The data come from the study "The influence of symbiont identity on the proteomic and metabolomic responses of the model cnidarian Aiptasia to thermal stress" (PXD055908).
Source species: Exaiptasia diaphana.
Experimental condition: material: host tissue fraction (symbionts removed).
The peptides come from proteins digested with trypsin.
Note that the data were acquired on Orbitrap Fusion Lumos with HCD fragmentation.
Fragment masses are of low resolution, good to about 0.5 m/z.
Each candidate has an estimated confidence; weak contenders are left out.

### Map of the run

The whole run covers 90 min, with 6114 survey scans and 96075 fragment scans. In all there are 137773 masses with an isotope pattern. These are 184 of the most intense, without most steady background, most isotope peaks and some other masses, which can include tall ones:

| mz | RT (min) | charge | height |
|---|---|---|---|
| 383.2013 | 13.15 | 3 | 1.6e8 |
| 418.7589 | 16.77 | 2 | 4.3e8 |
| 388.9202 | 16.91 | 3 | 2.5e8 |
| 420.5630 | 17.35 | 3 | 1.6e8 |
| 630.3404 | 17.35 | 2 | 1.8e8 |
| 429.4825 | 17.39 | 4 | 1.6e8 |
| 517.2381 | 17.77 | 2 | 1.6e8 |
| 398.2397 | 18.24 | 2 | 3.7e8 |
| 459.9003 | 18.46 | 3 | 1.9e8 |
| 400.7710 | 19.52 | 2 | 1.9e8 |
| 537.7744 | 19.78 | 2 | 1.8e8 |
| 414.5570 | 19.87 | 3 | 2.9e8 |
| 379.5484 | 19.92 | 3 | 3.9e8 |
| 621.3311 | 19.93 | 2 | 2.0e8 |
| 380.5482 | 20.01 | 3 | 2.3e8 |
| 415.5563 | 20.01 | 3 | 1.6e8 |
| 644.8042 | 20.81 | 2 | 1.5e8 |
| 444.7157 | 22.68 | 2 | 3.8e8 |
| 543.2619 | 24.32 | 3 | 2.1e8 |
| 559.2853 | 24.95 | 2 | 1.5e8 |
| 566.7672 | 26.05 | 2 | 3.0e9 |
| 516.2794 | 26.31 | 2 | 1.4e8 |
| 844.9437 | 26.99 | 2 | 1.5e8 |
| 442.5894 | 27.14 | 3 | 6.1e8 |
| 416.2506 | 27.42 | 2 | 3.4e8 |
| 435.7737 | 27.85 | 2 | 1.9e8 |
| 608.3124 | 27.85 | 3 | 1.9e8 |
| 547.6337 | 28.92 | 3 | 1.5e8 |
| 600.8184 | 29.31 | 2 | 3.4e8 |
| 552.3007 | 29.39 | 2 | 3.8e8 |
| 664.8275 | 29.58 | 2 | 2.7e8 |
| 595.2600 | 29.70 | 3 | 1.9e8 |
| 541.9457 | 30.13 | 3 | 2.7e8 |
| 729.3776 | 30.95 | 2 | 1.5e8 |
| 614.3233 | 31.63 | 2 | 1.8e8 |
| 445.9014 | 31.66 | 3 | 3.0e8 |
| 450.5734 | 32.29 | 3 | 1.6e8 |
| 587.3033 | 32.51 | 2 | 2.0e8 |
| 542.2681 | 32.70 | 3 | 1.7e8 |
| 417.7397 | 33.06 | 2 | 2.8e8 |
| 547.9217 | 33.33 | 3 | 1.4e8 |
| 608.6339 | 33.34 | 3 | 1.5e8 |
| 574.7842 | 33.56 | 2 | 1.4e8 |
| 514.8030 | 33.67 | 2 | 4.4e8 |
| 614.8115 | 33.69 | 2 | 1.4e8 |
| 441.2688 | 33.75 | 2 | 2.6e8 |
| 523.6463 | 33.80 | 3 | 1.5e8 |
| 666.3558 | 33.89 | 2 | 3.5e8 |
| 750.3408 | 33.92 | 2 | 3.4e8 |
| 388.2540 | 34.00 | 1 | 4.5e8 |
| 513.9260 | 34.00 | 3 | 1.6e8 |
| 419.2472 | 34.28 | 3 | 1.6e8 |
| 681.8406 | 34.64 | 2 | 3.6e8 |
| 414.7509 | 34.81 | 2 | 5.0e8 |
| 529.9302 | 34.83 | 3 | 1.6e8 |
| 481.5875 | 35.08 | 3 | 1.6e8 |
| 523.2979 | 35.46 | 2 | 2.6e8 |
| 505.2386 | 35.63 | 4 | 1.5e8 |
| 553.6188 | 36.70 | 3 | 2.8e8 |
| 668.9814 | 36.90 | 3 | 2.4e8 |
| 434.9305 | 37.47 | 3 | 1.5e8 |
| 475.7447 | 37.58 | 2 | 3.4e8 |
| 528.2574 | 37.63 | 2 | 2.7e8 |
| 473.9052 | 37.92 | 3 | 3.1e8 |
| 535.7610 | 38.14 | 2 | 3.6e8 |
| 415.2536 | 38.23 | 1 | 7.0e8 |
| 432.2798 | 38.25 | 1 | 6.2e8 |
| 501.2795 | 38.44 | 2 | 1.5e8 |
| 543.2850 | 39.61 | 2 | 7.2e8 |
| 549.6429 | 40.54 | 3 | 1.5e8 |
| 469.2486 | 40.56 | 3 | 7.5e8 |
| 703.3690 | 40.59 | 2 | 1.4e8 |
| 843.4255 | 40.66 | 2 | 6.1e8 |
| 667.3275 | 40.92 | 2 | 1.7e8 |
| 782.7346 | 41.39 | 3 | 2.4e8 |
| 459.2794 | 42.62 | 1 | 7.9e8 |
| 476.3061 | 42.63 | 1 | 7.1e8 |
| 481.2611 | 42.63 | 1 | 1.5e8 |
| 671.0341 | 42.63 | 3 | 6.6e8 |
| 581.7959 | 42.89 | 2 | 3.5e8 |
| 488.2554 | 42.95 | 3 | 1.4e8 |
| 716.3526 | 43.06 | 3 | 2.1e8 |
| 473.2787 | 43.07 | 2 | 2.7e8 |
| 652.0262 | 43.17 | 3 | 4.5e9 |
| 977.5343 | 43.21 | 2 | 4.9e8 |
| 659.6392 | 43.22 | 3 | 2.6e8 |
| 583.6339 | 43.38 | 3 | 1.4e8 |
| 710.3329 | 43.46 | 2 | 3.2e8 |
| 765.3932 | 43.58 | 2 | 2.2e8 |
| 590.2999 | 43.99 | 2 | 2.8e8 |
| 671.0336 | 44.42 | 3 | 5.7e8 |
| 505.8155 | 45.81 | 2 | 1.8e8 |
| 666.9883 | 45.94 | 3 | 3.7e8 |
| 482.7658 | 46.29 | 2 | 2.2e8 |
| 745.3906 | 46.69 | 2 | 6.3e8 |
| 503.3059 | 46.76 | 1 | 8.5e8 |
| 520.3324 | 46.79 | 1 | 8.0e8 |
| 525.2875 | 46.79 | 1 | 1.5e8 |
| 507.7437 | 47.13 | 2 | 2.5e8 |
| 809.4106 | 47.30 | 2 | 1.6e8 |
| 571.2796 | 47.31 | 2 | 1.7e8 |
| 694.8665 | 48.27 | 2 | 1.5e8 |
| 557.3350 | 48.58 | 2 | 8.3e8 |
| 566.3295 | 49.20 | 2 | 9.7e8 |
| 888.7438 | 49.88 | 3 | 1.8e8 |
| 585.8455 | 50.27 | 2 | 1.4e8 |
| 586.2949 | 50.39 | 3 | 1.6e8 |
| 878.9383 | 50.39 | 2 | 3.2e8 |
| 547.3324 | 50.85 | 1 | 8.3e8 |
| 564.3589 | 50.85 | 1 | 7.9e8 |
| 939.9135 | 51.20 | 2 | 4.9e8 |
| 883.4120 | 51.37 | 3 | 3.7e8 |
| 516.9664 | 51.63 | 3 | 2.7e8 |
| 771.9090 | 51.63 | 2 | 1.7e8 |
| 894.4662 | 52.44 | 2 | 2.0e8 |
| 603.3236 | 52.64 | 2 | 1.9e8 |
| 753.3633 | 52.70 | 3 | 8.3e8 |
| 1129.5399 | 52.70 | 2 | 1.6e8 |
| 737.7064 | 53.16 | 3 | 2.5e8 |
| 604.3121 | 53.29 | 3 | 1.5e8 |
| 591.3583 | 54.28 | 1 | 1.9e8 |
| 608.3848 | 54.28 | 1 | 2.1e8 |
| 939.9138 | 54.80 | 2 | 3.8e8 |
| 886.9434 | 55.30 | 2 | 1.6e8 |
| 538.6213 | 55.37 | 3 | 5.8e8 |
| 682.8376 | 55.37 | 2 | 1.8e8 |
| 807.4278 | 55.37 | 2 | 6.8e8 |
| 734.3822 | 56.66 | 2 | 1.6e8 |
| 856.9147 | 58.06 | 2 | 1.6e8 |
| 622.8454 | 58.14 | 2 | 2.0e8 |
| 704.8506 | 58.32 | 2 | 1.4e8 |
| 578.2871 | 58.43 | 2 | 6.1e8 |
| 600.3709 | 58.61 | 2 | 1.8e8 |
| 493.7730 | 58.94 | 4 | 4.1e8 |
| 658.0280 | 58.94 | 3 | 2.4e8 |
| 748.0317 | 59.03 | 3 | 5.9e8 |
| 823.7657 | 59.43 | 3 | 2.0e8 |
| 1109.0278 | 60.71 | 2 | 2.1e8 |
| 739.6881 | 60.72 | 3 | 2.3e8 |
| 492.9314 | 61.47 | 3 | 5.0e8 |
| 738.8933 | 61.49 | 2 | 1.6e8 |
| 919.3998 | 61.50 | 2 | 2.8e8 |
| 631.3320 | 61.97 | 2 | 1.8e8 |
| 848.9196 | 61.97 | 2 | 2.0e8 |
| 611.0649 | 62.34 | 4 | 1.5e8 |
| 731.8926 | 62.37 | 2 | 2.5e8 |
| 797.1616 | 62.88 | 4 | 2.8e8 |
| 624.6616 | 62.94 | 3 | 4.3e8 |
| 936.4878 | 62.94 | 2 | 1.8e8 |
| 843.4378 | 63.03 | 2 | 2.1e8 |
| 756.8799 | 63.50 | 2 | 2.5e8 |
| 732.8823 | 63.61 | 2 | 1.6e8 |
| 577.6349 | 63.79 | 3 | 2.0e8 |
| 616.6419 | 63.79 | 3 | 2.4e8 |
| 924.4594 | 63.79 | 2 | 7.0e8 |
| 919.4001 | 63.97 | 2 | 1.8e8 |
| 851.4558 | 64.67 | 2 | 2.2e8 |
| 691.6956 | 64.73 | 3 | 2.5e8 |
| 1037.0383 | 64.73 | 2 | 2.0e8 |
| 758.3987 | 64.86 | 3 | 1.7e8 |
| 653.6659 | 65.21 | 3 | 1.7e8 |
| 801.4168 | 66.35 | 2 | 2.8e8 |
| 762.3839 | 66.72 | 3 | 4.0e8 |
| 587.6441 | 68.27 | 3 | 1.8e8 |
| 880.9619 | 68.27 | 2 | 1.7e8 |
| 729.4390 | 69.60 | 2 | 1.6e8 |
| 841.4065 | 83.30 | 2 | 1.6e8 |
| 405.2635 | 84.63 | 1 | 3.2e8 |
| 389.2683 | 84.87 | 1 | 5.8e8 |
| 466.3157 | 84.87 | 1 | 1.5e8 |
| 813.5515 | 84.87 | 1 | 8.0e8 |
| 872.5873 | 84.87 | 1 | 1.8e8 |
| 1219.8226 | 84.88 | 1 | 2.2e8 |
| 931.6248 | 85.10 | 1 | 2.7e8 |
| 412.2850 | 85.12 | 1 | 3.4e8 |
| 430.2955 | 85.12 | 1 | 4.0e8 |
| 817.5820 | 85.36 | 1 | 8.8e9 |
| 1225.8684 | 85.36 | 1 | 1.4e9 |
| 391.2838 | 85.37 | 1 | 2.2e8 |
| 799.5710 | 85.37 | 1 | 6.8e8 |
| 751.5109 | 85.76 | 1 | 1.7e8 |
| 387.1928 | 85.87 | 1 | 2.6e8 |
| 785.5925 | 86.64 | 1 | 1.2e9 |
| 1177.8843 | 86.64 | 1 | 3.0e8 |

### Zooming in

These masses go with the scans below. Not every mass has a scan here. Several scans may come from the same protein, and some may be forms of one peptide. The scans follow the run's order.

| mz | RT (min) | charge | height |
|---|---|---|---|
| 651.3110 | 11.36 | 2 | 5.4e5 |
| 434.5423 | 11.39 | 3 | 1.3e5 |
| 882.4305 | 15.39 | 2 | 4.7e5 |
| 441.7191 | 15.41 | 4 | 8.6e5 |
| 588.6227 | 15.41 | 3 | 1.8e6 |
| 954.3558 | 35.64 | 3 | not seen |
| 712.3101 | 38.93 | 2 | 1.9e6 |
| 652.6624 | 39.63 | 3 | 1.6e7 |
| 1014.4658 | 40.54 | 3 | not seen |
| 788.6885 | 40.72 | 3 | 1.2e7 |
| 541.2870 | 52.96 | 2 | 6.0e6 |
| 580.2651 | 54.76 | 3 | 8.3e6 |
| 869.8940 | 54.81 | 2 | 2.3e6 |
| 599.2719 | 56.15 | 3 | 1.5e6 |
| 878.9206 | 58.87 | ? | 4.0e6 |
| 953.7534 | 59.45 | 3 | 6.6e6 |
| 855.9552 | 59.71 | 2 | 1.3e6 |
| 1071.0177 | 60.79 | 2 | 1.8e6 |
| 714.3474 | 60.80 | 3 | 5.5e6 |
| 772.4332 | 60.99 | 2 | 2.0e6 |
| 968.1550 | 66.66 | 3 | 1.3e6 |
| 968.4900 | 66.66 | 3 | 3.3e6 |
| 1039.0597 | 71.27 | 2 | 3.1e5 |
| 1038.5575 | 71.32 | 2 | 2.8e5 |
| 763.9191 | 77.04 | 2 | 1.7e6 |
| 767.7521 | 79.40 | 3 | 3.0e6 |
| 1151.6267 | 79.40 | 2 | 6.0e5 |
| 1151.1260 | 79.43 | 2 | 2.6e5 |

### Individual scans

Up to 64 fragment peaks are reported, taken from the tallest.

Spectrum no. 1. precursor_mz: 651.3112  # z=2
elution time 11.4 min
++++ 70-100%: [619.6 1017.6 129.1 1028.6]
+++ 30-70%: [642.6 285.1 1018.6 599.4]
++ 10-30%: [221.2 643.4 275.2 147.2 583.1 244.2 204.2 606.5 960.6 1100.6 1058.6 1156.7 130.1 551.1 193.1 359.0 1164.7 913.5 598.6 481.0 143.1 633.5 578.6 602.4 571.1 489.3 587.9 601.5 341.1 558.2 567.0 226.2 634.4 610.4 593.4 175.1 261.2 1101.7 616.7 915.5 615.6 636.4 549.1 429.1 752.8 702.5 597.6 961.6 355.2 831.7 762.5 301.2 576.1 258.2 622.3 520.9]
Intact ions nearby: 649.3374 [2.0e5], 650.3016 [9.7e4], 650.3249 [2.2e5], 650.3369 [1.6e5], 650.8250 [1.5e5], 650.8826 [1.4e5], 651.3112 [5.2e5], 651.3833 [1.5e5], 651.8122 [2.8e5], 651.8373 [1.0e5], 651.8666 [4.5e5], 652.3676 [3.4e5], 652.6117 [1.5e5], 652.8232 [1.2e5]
Assigned peaks:
- 1017.6: y11
- 129.1: y1-H2O
- 642.6: parent-H2O 2+
- 285.1: b2
- 1018.6: y11 isotope
- 147.2: y1
- 583.1: y12 2+
- 244.2: y2
- 960.6: y10
- 1058.6: b11
- 1164.7: y12
- 481.0: y10 2+
- 489.3: y5
- 226.2: y2-H2O
- 961.6: y10 isotope
- 762.5: y8
- 301.2: y3
What it could be:
1) HM(ox)GPTSSVSTGPK, confident, 99%

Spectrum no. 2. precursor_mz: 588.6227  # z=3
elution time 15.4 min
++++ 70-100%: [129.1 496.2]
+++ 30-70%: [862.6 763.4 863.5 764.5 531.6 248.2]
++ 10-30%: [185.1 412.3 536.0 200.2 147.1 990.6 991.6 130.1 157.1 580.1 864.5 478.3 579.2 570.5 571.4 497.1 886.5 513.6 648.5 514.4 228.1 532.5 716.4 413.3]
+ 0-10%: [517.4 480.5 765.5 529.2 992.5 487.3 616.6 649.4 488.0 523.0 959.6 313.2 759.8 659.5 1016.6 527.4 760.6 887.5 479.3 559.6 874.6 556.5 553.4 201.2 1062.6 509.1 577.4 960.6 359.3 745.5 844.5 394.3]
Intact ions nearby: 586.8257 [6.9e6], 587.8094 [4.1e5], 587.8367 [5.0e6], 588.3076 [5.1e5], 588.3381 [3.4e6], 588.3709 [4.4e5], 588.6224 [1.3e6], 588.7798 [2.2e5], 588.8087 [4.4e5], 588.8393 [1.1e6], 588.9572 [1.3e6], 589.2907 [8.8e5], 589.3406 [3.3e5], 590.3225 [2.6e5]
Assigned peaks:
- 129.1: y1-H2O
- 862.6: y7
- 147.1: y1
- 478.3: y13 3+
- 513.6: y4
- 228.1: b3-H2O
- 716.4: y13 2+
- 480.5: y8 2+
- 616.6: y11 2+
- 959.6: y8
- 759.8: y14 2+
- 1016.6: y9
- 509.1: y9 2+
- 960.6: y8 isotope
- 359.3: y3-NH3
- 745.5: b15 2+
- 844.5: y7-H2O
- 394.3: b9-H2O 2+
What it could be:
1) GSTSSLNTGPSFDHTKK, confident, 98%

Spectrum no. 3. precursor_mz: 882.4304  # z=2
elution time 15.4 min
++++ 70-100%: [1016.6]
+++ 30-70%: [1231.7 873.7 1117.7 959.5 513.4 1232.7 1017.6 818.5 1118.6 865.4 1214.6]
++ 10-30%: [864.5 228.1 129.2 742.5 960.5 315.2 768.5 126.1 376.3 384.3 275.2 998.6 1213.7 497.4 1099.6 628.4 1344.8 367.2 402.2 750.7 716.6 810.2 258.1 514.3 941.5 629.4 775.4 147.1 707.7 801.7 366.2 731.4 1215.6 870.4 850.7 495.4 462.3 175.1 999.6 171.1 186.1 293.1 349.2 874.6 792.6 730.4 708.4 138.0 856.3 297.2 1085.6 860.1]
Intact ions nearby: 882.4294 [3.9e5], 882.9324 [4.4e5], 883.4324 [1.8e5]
Same neutral mass as scan 2, at another charge and at about the same time. Shared peaks include that scan's y1, y4, y8, y9 and y13 2+.
Assigned peaks:
- 1016.6: y9
- 1231.7: y11
- 873.7: parent-H2O 2+
- 1117.7: y10
- 959.5: y8
- 513.4: y4
- 1232.7: y11 isotope
- 1017.6: y9 isotope
- 1118.6: y10 isotope
- 1214.6: y11-NH3
- 228.1: b3-H2O
- 129.2: y1-H2O
- 960.5: y8 isotope
- 315.2: b4-H2O
- 376.3: y3
- 275.2: y2
- 1099.6: y10-H2O
- 628.4: y5
- 1344.8: y12
- 402.2: b5-H2O
- 716.6: y13 2+
- 514.3: y4 isotope
- 941.5: y8-H2O
- 775.4: y6
- 147.1: y1
- 731.4: b8-NH3
- 1215.6: y11-NH3 isotope
- 730.4: b8-H2O
What it could be:
1) GSTSSLNTGPSFDHTKK, confident, 99%

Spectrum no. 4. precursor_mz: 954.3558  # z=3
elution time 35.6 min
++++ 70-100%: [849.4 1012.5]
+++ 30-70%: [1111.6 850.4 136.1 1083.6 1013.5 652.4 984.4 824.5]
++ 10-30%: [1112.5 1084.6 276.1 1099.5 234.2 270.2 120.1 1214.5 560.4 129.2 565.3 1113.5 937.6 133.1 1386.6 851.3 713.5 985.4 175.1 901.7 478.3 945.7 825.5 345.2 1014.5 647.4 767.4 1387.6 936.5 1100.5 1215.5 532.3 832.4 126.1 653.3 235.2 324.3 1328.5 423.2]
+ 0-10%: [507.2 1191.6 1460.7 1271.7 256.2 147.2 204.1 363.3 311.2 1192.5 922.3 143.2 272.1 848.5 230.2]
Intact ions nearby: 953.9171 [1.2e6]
Assigned peaks:
- 849.4: b8
- 1012.5: b9
- 1111.6: b10
- 850.4: b8 isotope
- 136.1: immonium Y
- 1083.6: a10
- 1013.5: b9 isotope
- 652.4: y6
- 984.4: y9
- 824.5: y8 or b14 2+
- 1112.5: b10 isotope
- 1099.5: y10
- 234.2: y2
- 120.1: immonium F
- 1214.5: y11
- 560.4: b5
- 129.2: a1 or y1-H2O
- 565.3: y5
- 1386.6: b12
- 985.4: y9 isotope
- 478.3: y4
- 345.2: y3-H2O
- 647.4: b6
- 767.4: y7 or b13 2+
- 1387.6: b12 isotope
- 1100.5: y10 isotope
- 1215.5: y11 isotope
- 532.3: a5
- 832.4: b8-NH3
- 653.3: y6 isotope
- 324.3: b6 2+
- 1328.5: y12
- 1271.7: b11
- 147.2: y1
- 363.3: y3
What it could be:
1) RGSC(cam)VSSDYVC(cam)DFNDDC(cam)GDSSDESK, confident, 99%

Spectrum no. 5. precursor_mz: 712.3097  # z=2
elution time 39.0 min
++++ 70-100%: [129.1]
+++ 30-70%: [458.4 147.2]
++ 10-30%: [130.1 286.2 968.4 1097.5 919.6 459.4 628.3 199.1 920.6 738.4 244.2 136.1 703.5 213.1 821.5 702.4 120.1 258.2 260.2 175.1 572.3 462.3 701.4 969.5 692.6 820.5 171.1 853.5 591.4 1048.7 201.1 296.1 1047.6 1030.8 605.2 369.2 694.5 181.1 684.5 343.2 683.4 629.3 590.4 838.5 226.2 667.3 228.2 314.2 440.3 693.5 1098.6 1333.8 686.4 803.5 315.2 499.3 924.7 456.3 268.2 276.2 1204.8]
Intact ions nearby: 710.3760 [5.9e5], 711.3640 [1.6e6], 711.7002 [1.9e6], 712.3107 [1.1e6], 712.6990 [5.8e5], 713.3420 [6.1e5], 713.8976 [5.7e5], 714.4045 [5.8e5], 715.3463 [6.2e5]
Assigned peaks:
- 968.4: y7
- 1097.5: y8
- 199.1: b2
- 738.4: y5
- 703.5: parent-H2O 2+
- 120.1: immonium F
- 258.2: y2-H2O
- 175.1: y1
- 462.3: y3
- 969.5: y7 isotope
- 171.1: a2
- 853.5: y6
- 591.4: y4
- 181.1: b2-H2O
- 1098.6: y8 isotope
- 686.4: b6
- 456.3: b4
- 276.2: y2
What it could be:
1) (pyro)-QSKEDDFEWTR, confident, 99%

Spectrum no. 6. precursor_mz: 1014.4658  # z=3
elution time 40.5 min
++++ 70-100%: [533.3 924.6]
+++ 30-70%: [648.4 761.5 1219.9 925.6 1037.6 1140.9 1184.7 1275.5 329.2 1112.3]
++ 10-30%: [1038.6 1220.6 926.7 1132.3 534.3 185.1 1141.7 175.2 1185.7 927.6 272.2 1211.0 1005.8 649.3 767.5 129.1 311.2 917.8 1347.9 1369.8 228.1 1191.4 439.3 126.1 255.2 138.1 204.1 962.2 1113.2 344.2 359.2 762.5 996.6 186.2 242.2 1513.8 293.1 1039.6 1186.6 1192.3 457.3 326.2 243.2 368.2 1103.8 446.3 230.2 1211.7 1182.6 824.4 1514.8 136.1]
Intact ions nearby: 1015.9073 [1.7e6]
Assigned peaks:
- 533.3: y5
- 924.6: y8
- 648.4: y6
- 761.5: y7
- 1219.9: y24 2+
- 925.6: y8 isotope
- 1037.6: y9
- 1140.9: y22 2+ or b24 2+
- 1184.7: y10
- 329.2: b4-H2O
- 1112.3: y21 2+
- 1038.6: y9 isotope
- 534.3: y5 isotope
- 175.2: y1
- 1185.7: y10 isotope
- 272.2: y2
- 649.3: y6 isotope
- 1347.9: y27 2+
- 1369.8: y12
- 228.1: b3-H2O
- 1191.4: y23 2+
- 255.2: y2-NH3
- 359.2: y3
- 762.5: y7 isotope
- 1513.8: y14
- 457.3: b6-H2O
- 446.3: y4
- 1514.8: y14 isotope
- 136.1: immonium Y
What it could be:
1) GSTTGAQGTGPTGDHTTGSGQFLYIDSSSPR with an M+1 precursor, probable, 95%

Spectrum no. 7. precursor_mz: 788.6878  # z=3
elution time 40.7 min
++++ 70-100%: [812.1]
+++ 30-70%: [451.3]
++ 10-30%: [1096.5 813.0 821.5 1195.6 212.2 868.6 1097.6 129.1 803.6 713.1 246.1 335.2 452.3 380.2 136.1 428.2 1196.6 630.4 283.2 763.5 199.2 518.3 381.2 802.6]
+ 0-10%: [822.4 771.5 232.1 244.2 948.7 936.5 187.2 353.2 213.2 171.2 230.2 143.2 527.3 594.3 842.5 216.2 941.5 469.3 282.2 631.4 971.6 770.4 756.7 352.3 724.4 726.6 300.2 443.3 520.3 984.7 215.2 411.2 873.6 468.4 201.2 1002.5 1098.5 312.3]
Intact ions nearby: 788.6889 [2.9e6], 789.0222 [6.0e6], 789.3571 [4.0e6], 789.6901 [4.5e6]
Assigned peaks:
- 812.1: y13 2+
- 451.3: b5-H2O
- 1096.5: y8
- 821.5: y6
- 1195.6: y9
- 868.6: y14 2+
- 1097.6: y8 isotope
- 129.1: y1-H2O
- 713.1: y11 2+
- 380.2: b4-H2O
- 1196.6: y9 isotope
- 763.5: y12 2+ or b14-H2O 2+
- 518.3: y4
- 948.7: y15 2+
- 936.5: y7
- 187.2: b2
- 469.3: b5
- 724.4: b7-H2O
- 411.2: y6 2+
What it could be:
1) EGPNAC(cam)IPTTQVC(cam)DFRPNC(cam)K, confident, 99%

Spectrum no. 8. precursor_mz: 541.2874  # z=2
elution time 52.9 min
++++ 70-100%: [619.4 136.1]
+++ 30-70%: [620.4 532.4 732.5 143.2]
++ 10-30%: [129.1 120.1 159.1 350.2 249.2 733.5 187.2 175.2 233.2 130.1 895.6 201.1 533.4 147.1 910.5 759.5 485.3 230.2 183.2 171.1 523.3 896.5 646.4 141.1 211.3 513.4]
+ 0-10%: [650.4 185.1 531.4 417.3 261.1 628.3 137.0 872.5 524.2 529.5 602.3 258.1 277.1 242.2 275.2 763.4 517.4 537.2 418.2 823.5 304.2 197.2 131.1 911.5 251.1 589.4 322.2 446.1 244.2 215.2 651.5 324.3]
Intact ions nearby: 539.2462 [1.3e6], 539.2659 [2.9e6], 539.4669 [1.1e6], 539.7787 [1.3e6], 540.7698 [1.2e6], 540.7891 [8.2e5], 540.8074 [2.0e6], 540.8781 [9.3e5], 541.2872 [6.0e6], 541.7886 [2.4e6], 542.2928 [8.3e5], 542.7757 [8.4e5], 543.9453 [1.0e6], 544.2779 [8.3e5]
Assigned peaks:
- 619.4: y5
- 136.1: immonium Y
- 620.4: y5 isotope
- 732.5: y6
- 120.1: immonium F
- 159.1: a2
- 350.2: b3
- 733.5: y6 isotope
- 187.2: b2
- 175.2: y1
- 895.6: y7
- 417.3: y3-H2O
- 304.2: y2-H2O
What it could be:
1) ADYISPLFR, confident, 99%

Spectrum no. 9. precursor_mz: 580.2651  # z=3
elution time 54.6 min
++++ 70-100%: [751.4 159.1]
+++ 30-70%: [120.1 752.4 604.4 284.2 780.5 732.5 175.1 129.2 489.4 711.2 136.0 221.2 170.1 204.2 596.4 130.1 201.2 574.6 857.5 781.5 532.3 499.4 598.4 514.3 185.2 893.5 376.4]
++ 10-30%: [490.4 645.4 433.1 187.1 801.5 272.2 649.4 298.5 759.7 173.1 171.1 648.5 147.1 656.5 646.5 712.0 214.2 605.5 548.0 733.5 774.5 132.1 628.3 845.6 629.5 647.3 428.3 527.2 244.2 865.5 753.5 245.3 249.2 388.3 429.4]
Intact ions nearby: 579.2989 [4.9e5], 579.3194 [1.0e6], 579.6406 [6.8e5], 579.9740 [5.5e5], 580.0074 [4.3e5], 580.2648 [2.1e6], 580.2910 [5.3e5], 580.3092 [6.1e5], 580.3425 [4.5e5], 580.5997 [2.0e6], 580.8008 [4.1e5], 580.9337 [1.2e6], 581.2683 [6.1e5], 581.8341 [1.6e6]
Assigned peaks:
- 751.4: y5
- 159.1: immonium W
- 120.1: immonium F
- 752.4: y5 isotope
- 604.4: y4
- 175.1: y1
- 489.4: y3
- 574.6: parent-H2O 3+
- 598.4: y9 2+
- 376.4: y5 2+
- 645.4: b5
- 433.1: y6 2+
- 605.5: y4 isotope
- 548.0: y8 2+
- 628.3: b5-NH3
- 527.2: b4-NH3
What it could be:
1) WNQDTDDIFDWKR, confident, 99%

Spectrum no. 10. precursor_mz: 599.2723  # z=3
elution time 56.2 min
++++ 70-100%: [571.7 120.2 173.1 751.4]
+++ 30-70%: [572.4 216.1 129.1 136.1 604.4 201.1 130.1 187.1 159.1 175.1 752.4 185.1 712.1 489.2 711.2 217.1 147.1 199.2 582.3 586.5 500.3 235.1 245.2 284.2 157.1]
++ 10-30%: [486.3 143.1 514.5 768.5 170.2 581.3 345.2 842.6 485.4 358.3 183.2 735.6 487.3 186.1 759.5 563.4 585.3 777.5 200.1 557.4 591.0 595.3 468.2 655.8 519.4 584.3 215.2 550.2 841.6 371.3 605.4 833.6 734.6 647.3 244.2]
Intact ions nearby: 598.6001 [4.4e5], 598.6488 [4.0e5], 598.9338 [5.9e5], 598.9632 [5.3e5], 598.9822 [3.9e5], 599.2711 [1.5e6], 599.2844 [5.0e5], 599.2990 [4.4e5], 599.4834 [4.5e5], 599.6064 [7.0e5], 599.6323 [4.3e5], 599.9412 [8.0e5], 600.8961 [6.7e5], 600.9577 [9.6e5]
Relative to scan 9, the neutral mass is about 57.02 Da heavier. Recurring here: scan 9's y1, y3, y4 and y5.
Assigned peaks:
- 120.2: immonium F
- 751.4: y5
- 216.1: a1
- 604.4: y4
- 159.1: immonium W
- 175.1: y1
- 752.4: y5 isotope
- 489.2: y3
- 157.1: y1-H2O
- 486.3: b3
- 514.5: b8-H2O 2+
- 358.3: b2
- 468.2: b3-H2O
- 655.8: y10 2+
- 584.3: b4-NH3
- 605.4: y4 isotope
- 244.2: b1
What it could be:
1) (cam)-WNQDTDDIFDWKR, probable, 85%

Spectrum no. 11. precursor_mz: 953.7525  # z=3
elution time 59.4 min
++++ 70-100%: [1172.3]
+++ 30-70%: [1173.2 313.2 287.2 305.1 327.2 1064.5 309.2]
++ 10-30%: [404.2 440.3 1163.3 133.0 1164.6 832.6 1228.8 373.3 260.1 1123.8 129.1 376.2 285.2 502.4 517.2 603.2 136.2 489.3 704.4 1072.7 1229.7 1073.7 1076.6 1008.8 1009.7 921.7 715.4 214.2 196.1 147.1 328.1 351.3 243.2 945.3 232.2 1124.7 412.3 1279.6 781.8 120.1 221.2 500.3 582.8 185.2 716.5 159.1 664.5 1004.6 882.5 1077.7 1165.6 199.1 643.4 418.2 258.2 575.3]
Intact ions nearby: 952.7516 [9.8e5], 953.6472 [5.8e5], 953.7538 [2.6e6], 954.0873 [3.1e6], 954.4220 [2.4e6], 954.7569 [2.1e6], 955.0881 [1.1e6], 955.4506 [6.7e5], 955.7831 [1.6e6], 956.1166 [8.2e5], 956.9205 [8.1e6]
Assigned peaks:
- 1172.3: y20 2+
- 287.2: b3-H2O
- 305.1: b3
- 309.2: y5 2+
- 404.2: b4
- 1164.6: y10
- 832.6: y7
- 1228.8: y21 2+
- 373.3: y3
- 260.1: y2
- 1123.8: y19 2+
- 129.1: y1-H2O
- 376.2: a4
- 502.4: y4
- 517.2: b5
- 489.3: a5
- 704.4: y6
- 1008.8: y17 2+
- 715.4: b7
- 147.1: y1
- 243.2: y2-NH3
- 1279.6: y11
- 781.8: y20 3+ or b14-H2O 2+
- 120.1: immonium F
- 582.8: y10 2+
- 1004.6: y9
- 1165.6: y10 isotope
What it could be:
1) GSC(cam)VLPTQIC(cam)DFSDDC(cam)GDKSDELLK, confident, 99%

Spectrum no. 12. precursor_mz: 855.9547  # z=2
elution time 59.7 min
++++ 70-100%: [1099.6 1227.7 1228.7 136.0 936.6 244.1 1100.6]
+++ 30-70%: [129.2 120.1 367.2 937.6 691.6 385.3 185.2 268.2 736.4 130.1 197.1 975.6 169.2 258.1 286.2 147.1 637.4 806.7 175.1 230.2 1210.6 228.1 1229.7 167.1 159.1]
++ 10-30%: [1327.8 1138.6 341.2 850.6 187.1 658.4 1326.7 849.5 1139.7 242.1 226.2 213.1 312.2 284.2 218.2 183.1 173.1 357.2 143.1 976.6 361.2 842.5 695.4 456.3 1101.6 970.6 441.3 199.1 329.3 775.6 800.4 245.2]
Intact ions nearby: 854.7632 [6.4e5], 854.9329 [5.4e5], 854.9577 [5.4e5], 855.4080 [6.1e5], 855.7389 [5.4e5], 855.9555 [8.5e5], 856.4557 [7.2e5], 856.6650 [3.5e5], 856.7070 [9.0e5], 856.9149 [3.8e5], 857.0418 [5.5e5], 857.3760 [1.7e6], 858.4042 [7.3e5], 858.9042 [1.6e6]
Assigned peaks:
- 1099.6: y9
- 1227.7: y10
- 1228.7: y10 isotope
- 136.0: immonium Y
- 936.6: y8
- 1100.6: y9 isotope
- 120.1: immonium F
- 367.2: b4-H2O
- 937.6: y8 isotope
- 385.3: b4
- 736.4: y6
- 197.1: b2
- 975.6: b9
- 169.2: a2
- 637.4: y5
- 806.7: y14 2+
- 175.1: y1
- 1326.7: y11
- 849.5: y7
- 284.2: b3
- 357.2: a4
- 976.6: b9 isotope
- 361.2: y3
- 456.3: a5
What it could be:
1) VPSTVQYSIVFESVR, confident, 99%

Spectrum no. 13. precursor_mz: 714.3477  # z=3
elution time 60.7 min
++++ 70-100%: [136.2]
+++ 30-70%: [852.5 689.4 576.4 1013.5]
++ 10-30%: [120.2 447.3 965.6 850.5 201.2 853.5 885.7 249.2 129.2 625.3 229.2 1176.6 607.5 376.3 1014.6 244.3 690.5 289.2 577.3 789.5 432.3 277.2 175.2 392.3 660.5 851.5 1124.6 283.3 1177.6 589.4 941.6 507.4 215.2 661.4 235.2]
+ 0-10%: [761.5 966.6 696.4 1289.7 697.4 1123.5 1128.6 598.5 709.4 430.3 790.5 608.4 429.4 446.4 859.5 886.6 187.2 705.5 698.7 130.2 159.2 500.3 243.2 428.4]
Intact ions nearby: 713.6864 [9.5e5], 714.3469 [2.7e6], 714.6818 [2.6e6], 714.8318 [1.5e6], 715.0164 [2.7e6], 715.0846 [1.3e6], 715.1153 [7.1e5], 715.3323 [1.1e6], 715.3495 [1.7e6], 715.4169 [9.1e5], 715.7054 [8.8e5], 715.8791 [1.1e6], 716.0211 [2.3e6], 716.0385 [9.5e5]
Assigned peaks:
- 136.2: immonium Y
- 852.5: y8
- 689.4: y7
- 576.4: y6
- 1013.5: b10 or y19 2+
- 447.3: y5
- 965.6: y9
- 850.5: b9
- 853.5: y8 isotope
- 885.7: y17-H2O 2+
- 625.3: b6
- 1176.6: b11
- 376.3: y4
- 690.5: y7 isotope
- 289.2: y3
- 577.3: y6 isotope
- 175.2: y1
- 851.5: b9 isotope
- 1177.6: b11 isotope
- 507.4: b10 2+
- 215.2: y2-NH3
- 235.2: b2-H2O
- 966.6: y9 isotope
- 1289.7: b12
- 1128.6: y10
- 430.3: y5-NH3
What it could be:
1) DHTLGTPAGYYLYLEASGGR, confident, 99%

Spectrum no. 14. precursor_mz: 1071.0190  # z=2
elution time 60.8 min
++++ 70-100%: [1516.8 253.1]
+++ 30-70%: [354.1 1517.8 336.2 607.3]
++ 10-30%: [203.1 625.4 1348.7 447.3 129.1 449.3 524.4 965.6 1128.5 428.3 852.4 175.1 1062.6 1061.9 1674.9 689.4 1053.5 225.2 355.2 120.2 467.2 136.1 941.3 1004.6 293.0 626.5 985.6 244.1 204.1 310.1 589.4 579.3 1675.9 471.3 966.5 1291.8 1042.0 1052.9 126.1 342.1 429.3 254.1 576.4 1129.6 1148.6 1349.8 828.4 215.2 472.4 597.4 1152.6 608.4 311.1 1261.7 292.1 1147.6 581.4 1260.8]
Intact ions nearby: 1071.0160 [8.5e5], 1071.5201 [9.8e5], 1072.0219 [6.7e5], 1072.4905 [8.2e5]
The same neutral mass as scan 13, in a different charge state and at about the same time. The peaks in common include that scan's b6, y1, y5, y6, y7, y8, y9 and y10.
Assigned peaks:
- 1516.8: y14
- 253.1: b2
- 354.1: b3
- 1517.8: y14 isotope
- 336.2: b3-H2O
- 607.3: b6-H2O
- 625.4: b6
- 1348.7: y12
- 447.3: y5
- 449.3: b4-H2O
- 524.4: b5
- 965.6: y9
- 1128.5: y10
- 852.4: y8
- 175.1: y1
- 1061.9: parent-H2O 2+
- 1674.9: y16
- 689.4: y7
- 225.2: a2
- 355.2: b3 isotope
- 467.2: b4
- 136.1: immonium Y
- 626.5: b6 isotope
- 985.6: a10
- 1675.9: y16 isotope
- 966.5: y9 isotope
- 1291.8: y11
- 576.4: y6
- 1129.6: y10 isotope
- 1349.8: y12 isotope
- 215.2: y2-NH3
- 597.4: a6
- 608.4: b6-H2O isotope
- 1261.7: a12
What it could be:
1) DHTLGTPAGYYLYLEASGGR, confident, 99%

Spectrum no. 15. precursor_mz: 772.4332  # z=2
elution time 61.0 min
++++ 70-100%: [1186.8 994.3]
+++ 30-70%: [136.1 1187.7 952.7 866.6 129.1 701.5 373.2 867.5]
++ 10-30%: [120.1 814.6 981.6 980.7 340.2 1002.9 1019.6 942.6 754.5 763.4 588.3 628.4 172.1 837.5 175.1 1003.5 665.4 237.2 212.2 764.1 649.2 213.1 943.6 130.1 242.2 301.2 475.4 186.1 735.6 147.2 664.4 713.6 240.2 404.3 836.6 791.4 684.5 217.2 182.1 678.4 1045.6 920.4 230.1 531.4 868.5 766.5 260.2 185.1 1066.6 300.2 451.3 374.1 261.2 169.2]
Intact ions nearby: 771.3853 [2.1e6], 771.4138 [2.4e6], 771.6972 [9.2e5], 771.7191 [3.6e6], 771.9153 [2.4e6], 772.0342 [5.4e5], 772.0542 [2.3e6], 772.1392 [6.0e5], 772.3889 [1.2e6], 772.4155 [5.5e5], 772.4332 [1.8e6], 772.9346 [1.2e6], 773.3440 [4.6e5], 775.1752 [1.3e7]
Assigned peaks:
- 1186.8: y10
- 1187.7: y10 isotope
- 701.5: y6
- 120.1: immonium F
- 814.6: y7
- 340.2: b3-H2O
- 942.6: y8
- 763.4: parent-H2O 2+
- 588.3: y5
- 175.1: y1
- 212.2: b2-H2O
- 475.4: y4
- 230.1: b2
What it could be:
1) QTQPFQILIQATR, confident, 99%

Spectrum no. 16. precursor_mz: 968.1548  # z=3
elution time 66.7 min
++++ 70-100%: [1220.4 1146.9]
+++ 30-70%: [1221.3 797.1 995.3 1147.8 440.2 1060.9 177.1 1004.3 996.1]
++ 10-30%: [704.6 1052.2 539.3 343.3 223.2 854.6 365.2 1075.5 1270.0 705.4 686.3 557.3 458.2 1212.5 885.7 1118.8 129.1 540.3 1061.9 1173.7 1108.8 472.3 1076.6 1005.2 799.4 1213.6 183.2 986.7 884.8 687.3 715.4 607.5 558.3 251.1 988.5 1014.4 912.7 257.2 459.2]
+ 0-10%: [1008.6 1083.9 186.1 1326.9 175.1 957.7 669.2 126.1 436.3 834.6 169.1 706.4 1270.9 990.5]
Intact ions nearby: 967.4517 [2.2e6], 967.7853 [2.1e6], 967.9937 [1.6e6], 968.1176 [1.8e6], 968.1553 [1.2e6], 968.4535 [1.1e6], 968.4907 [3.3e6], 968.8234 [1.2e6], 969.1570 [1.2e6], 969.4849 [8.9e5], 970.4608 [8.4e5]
Assigned peaks:
- 1220.4: y22 2+
- 1146.9: y21 2+
- 797.1: y14 2+
- 1060.9: y19 2+
- 1004.3: y18 2+
- 223.2: a2
- 854.6: y15 2+
- 365.2: b3
- 1270.0: y23 2+
- 251.1: b2
- 1326.9: y24 2+
- 175.1: y1
- 834.6: y7
- 990.5: b18-H2O 2+
What it could be:
1) SYNVFGDIAIDDVSLNNC(cam)ALPPVRPR, probable, 90%

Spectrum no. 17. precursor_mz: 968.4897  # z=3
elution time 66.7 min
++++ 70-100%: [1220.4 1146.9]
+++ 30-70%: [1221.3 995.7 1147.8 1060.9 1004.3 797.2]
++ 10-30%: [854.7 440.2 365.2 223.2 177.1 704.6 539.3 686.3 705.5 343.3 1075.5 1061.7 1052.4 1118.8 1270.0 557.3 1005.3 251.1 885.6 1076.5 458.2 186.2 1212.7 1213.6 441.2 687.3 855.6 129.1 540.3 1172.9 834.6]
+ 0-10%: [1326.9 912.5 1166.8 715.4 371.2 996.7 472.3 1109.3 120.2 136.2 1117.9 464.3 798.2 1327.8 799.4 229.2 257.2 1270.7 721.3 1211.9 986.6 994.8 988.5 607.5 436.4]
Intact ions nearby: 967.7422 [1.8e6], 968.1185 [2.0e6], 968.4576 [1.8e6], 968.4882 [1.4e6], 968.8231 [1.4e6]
Assigned peaks:
- 1220.4: y22 2+
- 1146.9: y21 2+
- 1060.9: y19 2+
- 1004.3: y18 2+
- 797.2: y14 2+
- 854.7: y15 2+
- 365.2: b3
- 223.2: a2
- 1270.0: y23 2+
- 251.1: b2
- 834.6: y7
- 1326.9: y24 2+
- 120.2: immonium F
- 136.2: immonium Y
- 464.3: b4
- 721.3: y6
- 607.5: y5-NH3
- 436.4: a4
What it could be:
1) SYNVFGDIAIDDVSLNNC(cam)ALPPVRPR with an M+1 precursor, likely, 80%
2) SYNVFGDIAIDDVSLNN(deam)C(cam)ALPPVRPR, unlikely, 5%
3) SYNVFGDIAIDDVSLN(deam)NC(cam)ALPPVRPR, unlikely, 5%
The extra dalton could be deamidation or an isotope peak.

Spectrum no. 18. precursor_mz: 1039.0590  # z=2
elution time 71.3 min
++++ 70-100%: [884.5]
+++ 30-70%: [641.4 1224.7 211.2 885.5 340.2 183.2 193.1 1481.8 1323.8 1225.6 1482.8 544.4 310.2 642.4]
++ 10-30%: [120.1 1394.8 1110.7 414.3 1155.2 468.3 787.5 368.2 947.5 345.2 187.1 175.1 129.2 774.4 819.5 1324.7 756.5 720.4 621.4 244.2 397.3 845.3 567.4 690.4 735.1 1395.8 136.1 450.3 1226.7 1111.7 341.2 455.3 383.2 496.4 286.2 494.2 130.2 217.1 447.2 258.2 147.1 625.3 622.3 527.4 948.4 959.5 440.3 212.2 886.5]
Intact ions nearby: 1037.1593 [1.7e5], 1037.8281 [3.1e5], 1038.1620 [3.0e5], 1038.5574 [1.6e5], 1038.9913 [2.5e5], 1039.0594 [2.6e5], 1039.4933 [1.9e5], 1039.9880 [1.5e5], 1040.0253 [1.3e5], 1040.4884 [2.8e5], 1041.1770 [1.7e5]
Assigned peaks:
- 1224.7: y10
- 1481.8: y13
- 1323.8: y11
- 1225.6: y10 isotope
- 1482.8: y13 isotope
- 120.1: immonium F
- 1394.8: y12
- 1110.7: y9
- 468.3: a5
- 947.5: y8
- 345.2: y3
- 187.1: b2
- 175.1: y1
- 819.5: y7
- 1324.7: y11 isotope
- 720.4: y6
- 621.4: y5
- 567.4: a6
- 1395.8: y12 isotope
- 136.1: immonium Y
- 1111.7: y9 isotope
- 383.2: b4
- 496.4: b5
- 286.2: b3
- 258.2: a3
- 948.4: y8 isotope
What it could be:
1) GEVPIVSAVNYQVVFEGIR with an M+1 precursor, confident, 99%

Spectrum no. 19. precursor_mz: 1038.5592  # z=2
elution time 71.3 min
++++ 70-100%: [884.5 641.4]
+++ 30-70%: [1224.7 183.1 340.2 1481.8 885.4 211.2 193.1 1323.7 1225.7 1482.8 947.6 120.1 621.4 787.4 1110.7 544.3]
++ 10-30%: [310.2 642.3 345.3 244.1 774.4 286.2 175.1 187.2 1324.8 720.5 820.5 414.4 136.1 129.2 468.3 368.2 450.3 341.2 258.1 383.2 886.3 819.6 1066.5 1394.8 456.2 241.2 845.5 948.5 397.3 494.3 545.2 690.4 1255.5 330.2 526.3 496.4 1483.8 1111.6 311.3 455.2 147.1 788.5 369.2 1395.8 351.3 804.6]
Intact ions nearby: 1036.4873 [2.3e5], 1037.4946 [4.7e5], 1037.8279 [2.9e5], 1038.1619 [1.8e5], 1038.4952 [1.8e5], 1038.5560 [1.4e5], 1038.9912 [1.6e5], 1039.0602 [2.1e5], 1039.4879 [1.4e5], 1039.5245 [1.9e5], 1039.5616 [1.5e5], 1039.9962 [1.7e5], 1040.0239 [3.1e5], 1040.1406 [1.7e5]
Assigned peaks:
- 1224.7: y10
- 1481.8: y13
- 1323.7: y11
- 1225.7: y10 isotope
- 1482.8: y13 isotope
- 947.6: y8
- 120.1: immonium F
- 621.4: y5
- 1110.7: y9
- 345.3: y3
- 286.2: b3
- 175.1: y1
- 187.2: b2
- 1324.8: y11 isotope
- 720.5: y6
- 136.1: immonium Y
- 468.3: a5
- 258.1: a3
- 383.2: b4
- 819.6: y7
- 1394.8: y12
- 496.4: b5
- 1395.8: y12 isotope
What it could be:
1) GEVPIVSAVNYQVVFEGIR, confident, 99%

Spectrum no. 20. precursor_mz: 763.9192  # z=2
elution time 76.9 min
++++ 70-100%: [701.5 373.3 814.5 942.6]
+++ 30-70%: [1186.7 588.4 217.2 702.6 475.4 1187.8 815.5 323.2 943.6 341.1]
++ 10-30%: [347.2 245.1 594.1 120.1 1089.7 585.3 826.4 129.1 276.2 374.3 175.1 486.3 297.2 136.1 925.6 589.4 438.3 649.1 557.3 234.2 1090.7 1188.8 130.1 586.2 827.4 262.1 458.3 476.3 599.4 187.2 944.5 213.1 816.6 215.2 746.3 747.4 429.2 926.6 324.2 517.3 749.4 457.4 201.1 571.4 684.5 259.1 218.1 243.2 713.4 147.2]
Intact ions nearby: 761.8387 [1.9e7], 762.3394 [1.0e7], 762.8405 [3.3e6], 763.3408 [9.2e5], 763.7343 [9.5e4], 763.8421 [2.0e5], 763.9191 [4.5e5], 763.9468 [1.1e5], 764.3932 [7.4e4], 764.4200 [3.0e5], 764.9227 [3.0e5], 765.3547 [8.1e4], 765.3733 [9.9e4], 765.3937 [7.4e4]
Relative to scan 15, this peptide measures about 17.03 Da lighter. Shared peaks include that scan's y1, y4, y5, y6, y7, y8 and y10. Shifted by that mass: that scan's b2 to 213.1.
Assigned peaks:
- 701.5: y6
- 814.5: y7
- 942.6: y8
- 1186.7: y10
- 588.4: y5
- 702.6: y6 isotope
- 475.4: y4
- 1187.8: y10 isotope
- 815.5: y7 isotope
- 323.2: b3-H2O
- 943.6: y8 isotope
- 341.1: b3
- 347.2: y3
- 594.1: y10 2+
- 120.1: immonium F
- 1089.7: y9
- 585.3: b5
- 826.4: b7
- 276.2: y2
- 175.1: y1
- 925.6: y8-NH3
- 589.4: y5 isotope
- 438.3: b4
- 557.3: a5
- 1090.7: y9 isotope
- 827.4: b7 isotope
- 458.3: y4-NH3
- 476.3: y4 isotope
- 213.1: b2
- 926.6: y8-NH3 isotope
- 571.4: y5-NH3
- 713.4: b6
What it could be:
1) (pyro)-QTQPFQILIQATR, confident, 99%

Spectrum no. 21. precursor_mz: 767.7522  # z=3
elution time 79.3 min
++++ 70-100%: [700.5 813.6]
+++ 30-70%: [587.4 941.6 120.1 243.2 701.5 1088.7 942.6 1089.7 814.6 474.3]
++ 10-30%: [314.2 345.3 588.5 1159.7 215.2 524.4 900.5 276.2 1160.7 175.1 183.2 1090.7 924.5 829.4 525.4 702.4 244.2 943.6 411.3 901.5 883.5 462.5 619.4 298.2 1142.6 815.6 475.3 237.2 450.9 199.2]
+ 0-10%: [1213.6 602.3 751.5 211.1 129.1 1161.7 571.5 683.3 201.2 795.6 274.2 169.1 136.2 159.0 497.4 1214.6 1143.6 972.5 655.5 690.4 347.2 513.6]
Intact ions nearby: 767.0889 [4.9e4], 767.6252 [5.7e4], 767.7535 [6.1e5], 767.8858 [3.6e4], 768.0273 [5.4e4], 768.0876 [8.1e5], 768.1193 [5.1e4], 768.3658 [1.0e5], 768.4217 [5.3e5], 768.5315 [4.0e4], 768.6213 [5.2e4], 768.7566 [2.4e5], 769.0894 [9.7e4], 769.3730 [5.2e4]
Assigned peaks:
- 700.5: y6
- 813.6: y7
- 587.4: y5
- 941.6: y8
- 120.1: immonium F
- 243.2: b2
- 1088.7: y9
- 942.6: y8 isotope
- 1089.7: y9 isotope
- 814.6: y7 isotope
- 474.3: y4
- 314.2: b3
- 345.3: y3
- 588.5: y5 isotope
- 1159.7: y10
- 215.2: a2
- 524.4: b5
- 900.5: b9
- 1160.7: y10 isotope
- 175.1: y1
- 411.3: b4
- 901.5: b9 isotope
- 1142.6: b11
- 475.3: y4 isotope
- 1213.6: b12
- 274.2: y2
- 1214.6: b12 isotope
- 1143.6: b11 isotope
What it could be:
1) LEAPISTTSNQAFQIIIEAVR, confident, 99%

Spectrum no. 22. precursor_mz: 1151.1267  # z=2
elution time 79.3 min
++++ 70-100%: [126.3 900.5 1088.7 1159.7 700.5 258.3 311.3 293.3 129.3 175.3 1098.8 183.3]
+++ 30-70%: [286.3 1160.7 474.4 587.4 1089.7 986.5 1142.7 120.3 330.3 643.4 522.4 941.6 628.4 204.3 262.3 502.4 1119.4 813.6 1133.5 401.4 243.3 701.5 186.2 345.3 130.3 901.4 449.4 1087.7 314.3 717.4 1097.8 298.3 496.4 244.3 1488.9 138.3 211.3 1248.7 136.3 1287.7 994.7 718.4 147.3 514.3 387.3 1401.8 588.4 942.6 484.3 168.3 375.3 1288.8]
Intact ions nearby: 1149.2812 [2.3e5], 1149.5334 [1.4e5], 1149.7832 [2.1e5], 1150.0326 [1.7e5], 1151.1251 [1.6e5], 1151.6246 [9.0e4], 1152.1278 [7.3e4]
The same neutral mass as scan 21, at another charge and at about the same time. Shared peaks include scan 21's y3, y4, y5, y6, y7, y8, y9 and y10.
Assigned peaks:
- 900.5: b9
- 1088.7: y9
- 1159.7: y10
- 700.5: y6
- 175.3: y1
- 286.3: a3
- 1160.7: y10 isotope
- 474.4: y4
- 587.4: y5
- 1089.7: y9 isotope
- 941.6: y8
- 813.6: y7
- 243.3: b2
- 345.3: y3
- 901.4: b9 isotope
- 314.3: b3
- 1488.9: y13
- 1287.7: y11
- 994.7: y18 2+
- 1401.8: y12
- 942.6: y8 isotope
- 1288.8: y11 isotope
What it could be:
1) LEAPISTTSNQAFQIIIEAVR, confident, 99%

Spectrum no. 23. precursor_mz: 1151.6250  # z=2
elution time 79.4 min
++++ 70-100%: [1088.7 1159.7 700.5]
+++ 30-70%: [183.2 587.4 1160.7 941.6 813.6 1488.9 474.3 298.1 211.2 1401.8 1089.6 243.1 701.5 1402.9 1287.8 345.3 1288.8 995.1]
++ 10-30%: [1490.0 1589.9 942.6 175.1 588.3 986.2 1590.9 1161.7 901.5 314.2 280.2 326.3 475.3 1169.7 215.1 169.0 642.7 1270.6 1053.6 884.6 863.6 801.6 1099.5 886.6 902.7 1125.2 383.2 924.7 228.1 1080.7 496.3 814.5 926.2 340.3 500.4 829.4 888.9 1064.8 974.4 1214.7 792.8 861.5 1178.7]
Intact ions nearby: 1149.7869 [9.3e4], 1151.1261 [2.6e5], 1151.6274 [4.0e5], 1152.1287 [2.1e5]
Assigned peaks:
- 1088.7: y9
- 1159.7: y10
- 700.5: y6
- 587.4: y5
- 1160.7: y10 isotope
- 941.6: y8
- 813.6: y7
- 1488.9: y13
- 474.3: y4
- 1401.8: y12
- 1089.6: y9 isotope
- 243.1: b2
- 701.5: y6 isotope
- 1402.9: y12 isotope
- 1287.8: y11
- 345.3: y3
- 1288.8: y11 isotope
- 1490.0: y13 isotope
- 1589.9: y14
- 942.6: y8 isotope
- 175.1: y1
- 588.3: y5 isotope
- 1590.9: y14 isotope
- 314.2: b3
- 475.3: y4 isotope
- 215.1: a2
- 924.7: y8-NH3
- 496.3: a5
- 814.5: y7 isotope
What it could be:
1) LEAPISTTSNQAFQIIIEAVR with an M+1 precursor, confident, 99%

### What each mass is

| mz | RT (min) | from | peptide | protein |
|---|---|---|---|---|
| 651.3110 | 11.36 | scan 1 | HM(ox)GPTSSVSTGPK | MAM and LDL-receptor class A domain-containing protein 1-like (A0A913XHN7) |
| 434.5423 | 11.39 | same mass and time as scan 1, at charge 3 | HM(ox)GPTSSVSTGPK | MAM and LDL-receptor class A domain-containing protein 1-like (A0A913XHN7) |
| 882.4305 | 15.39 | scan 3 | GSTSSLNTGPSFDHTKK | MAM and LDL-receptor class A domain-containing protein 1-like (A0A913XHN7) |
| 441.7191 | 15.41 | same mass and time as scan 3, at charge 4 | GSTSSLNTGPSFDHTKK | MAM and LDL-receptor class A domain-containing protein 1-like (A0A913XHN7) |
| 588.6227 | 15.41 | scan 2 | GSTSSLNTGPSFDHTKK | MAM and LDL-receptor class A domain-containing protein 1-like (A0A913XHN7) |
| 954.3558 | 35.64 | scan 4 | RGSC(cam)VSSDYVC(cam)DFNDDC(cam)GDSSDESK | MAM and LDL-receptor class A domain-containing protein 1-like (A0A913XHN7) |
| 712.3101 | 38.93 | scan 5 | (pyro)-QSKEDDFEWTR | MAM and LDL-receptor class A domain-containing protein 1-like (A0A913XHN7) |
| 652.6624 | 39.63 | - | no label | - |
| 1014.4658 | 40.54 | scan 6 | GSTTGAQGTGPTGDHTTGSGQFLYIDSSSPR with an M+1 precursor | MAM and LDL-receptor class A domain-containing protein 1-like (A0A913XHN7) |
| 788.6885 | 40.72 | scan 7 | EGPNAC(cam)IPTTQVC(cam)DFRPNC(cam)K | MAM and LDL-receptor class A domain-containing protein 1-like (A0A913XHN7) |
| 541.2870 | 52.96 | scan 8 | ADYISPLFR | MAM and LDL-receptor class A domain-containing protein 1-like (A0A913XHN7) |
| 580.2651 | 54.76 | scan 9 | WNQDTDDIFDWKR | MAM and LDL-receptor class A domain-containing protein 1-like (A0A913XHN7) |
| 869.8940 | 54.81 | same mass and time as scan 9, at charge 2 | WNQDTDDIFDWKR | MAM and LDL-receptor class A domain-containing protein 1-like (A0A913XHN7) |
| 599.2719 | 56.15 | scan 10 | (cam)-WNQDTDDIFDWKR | MAM and LDL-receptor class A domain-containing protein 1-like (A0A913XHN7) |
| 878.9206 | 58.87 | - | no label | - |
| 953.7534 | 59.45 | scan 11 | GSC(cam)VLPTQIC(cam)DFSDDC(cam)GDKSDELLK | MAM and LDL-receptor class A domain-containing protein 1-like (A0A913XHN7) |
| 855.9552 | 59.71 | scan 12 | VPSTVQYSIVFESVR | MAM and LDL-receptor class A domain-containing protein 1-like (A0A913XHN7) |
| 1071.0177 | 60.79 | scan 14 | DHTLGTPAGYYLYLEASGGR | MAM and LDL-receptor class A domain-containing protein 1-like (A0A913XHN7) |
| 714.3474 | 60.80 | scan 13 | DHTLGTPAGYYLYLEASGGR | MAM and LDL-receptor class A domain-containing protein 1-like (A0A913XHN7) |
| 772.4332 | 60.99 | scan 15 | QTQPFQILIQATR | MAM and LDL-receptor class A domain-containing protein 1-like (A0A913XHN7) |
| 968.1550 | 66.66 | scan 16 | SYNVFGDIAIDDVSLNNC(cam)ALPPVRPR | MAM and LDL-receptor class A domain-containing protein 1-like (A0A913XHN7) |
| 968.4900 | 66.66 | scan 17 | SYNVFGDIAIDDVSLNNC(cam)ALPPVRPR with an M+1 precursor (uncertain) | MAM and LDL-receptor class A domain-containing protein 1-like (A0A913XHN7) |
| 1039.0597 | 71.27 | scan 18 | GEVPIVSAVNYQVVFEGIR with an M+1 precursor | MAM and LDL-receptor class A domain-containing protein 1-like (A0A913XHN7) |
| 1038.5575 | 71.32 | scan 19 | GEVPIVSAVNYQVVFEGIR | MAM and LDL-receptor class A domain-containing protein 1-like (A0A913XHN7) |
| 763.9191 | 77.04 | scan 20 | (pyro)-QTQPFQILIQATR | MAM and LDL-receptor class A domain-containing protein 1-like (A0A913XHN7) |
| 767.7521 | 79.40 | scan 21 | LEAPISTTSNQAFQIIIEAVR | MAM and LDL-receptor class A domain-containing protein 1-like (A0A913XHN7) |
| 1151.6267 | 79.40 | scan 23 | LEAPISTTSNQAFQIIIEAVR with an M+1 precursor | MAM and LDL-receptor class A domain-containing protein 1-like (A0A913XHN7) |
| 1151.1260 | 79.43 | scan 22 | LEAPISTTSNQAFQIIIEAVR | MAM and LDL-receptor class A domain-containing protein 1-like (A0A913XHN7) |

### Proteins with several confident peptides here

- Scans 1, 2, 3, 4, 5, 6, 7, 8, 9, 10, 11, 12, 13, 14, 15, 16, 17, 18, 19, 20, 21, 22 and 23: 15 peptides of MAM and LDL-receptor class A domain-containing protein 1-like (A0A913XHN7). These scans cover residues 2302-2314, 2627-2652, 3085-3109, 3127-3139, 3240-3258, 3399-3407, 4000-4019, 4080-4100, 4310-4322, 4357-4381, 4400-4410, 4585-4604, 5287-5317, 5618-5632 and 5696-5712 of its 6965 residues.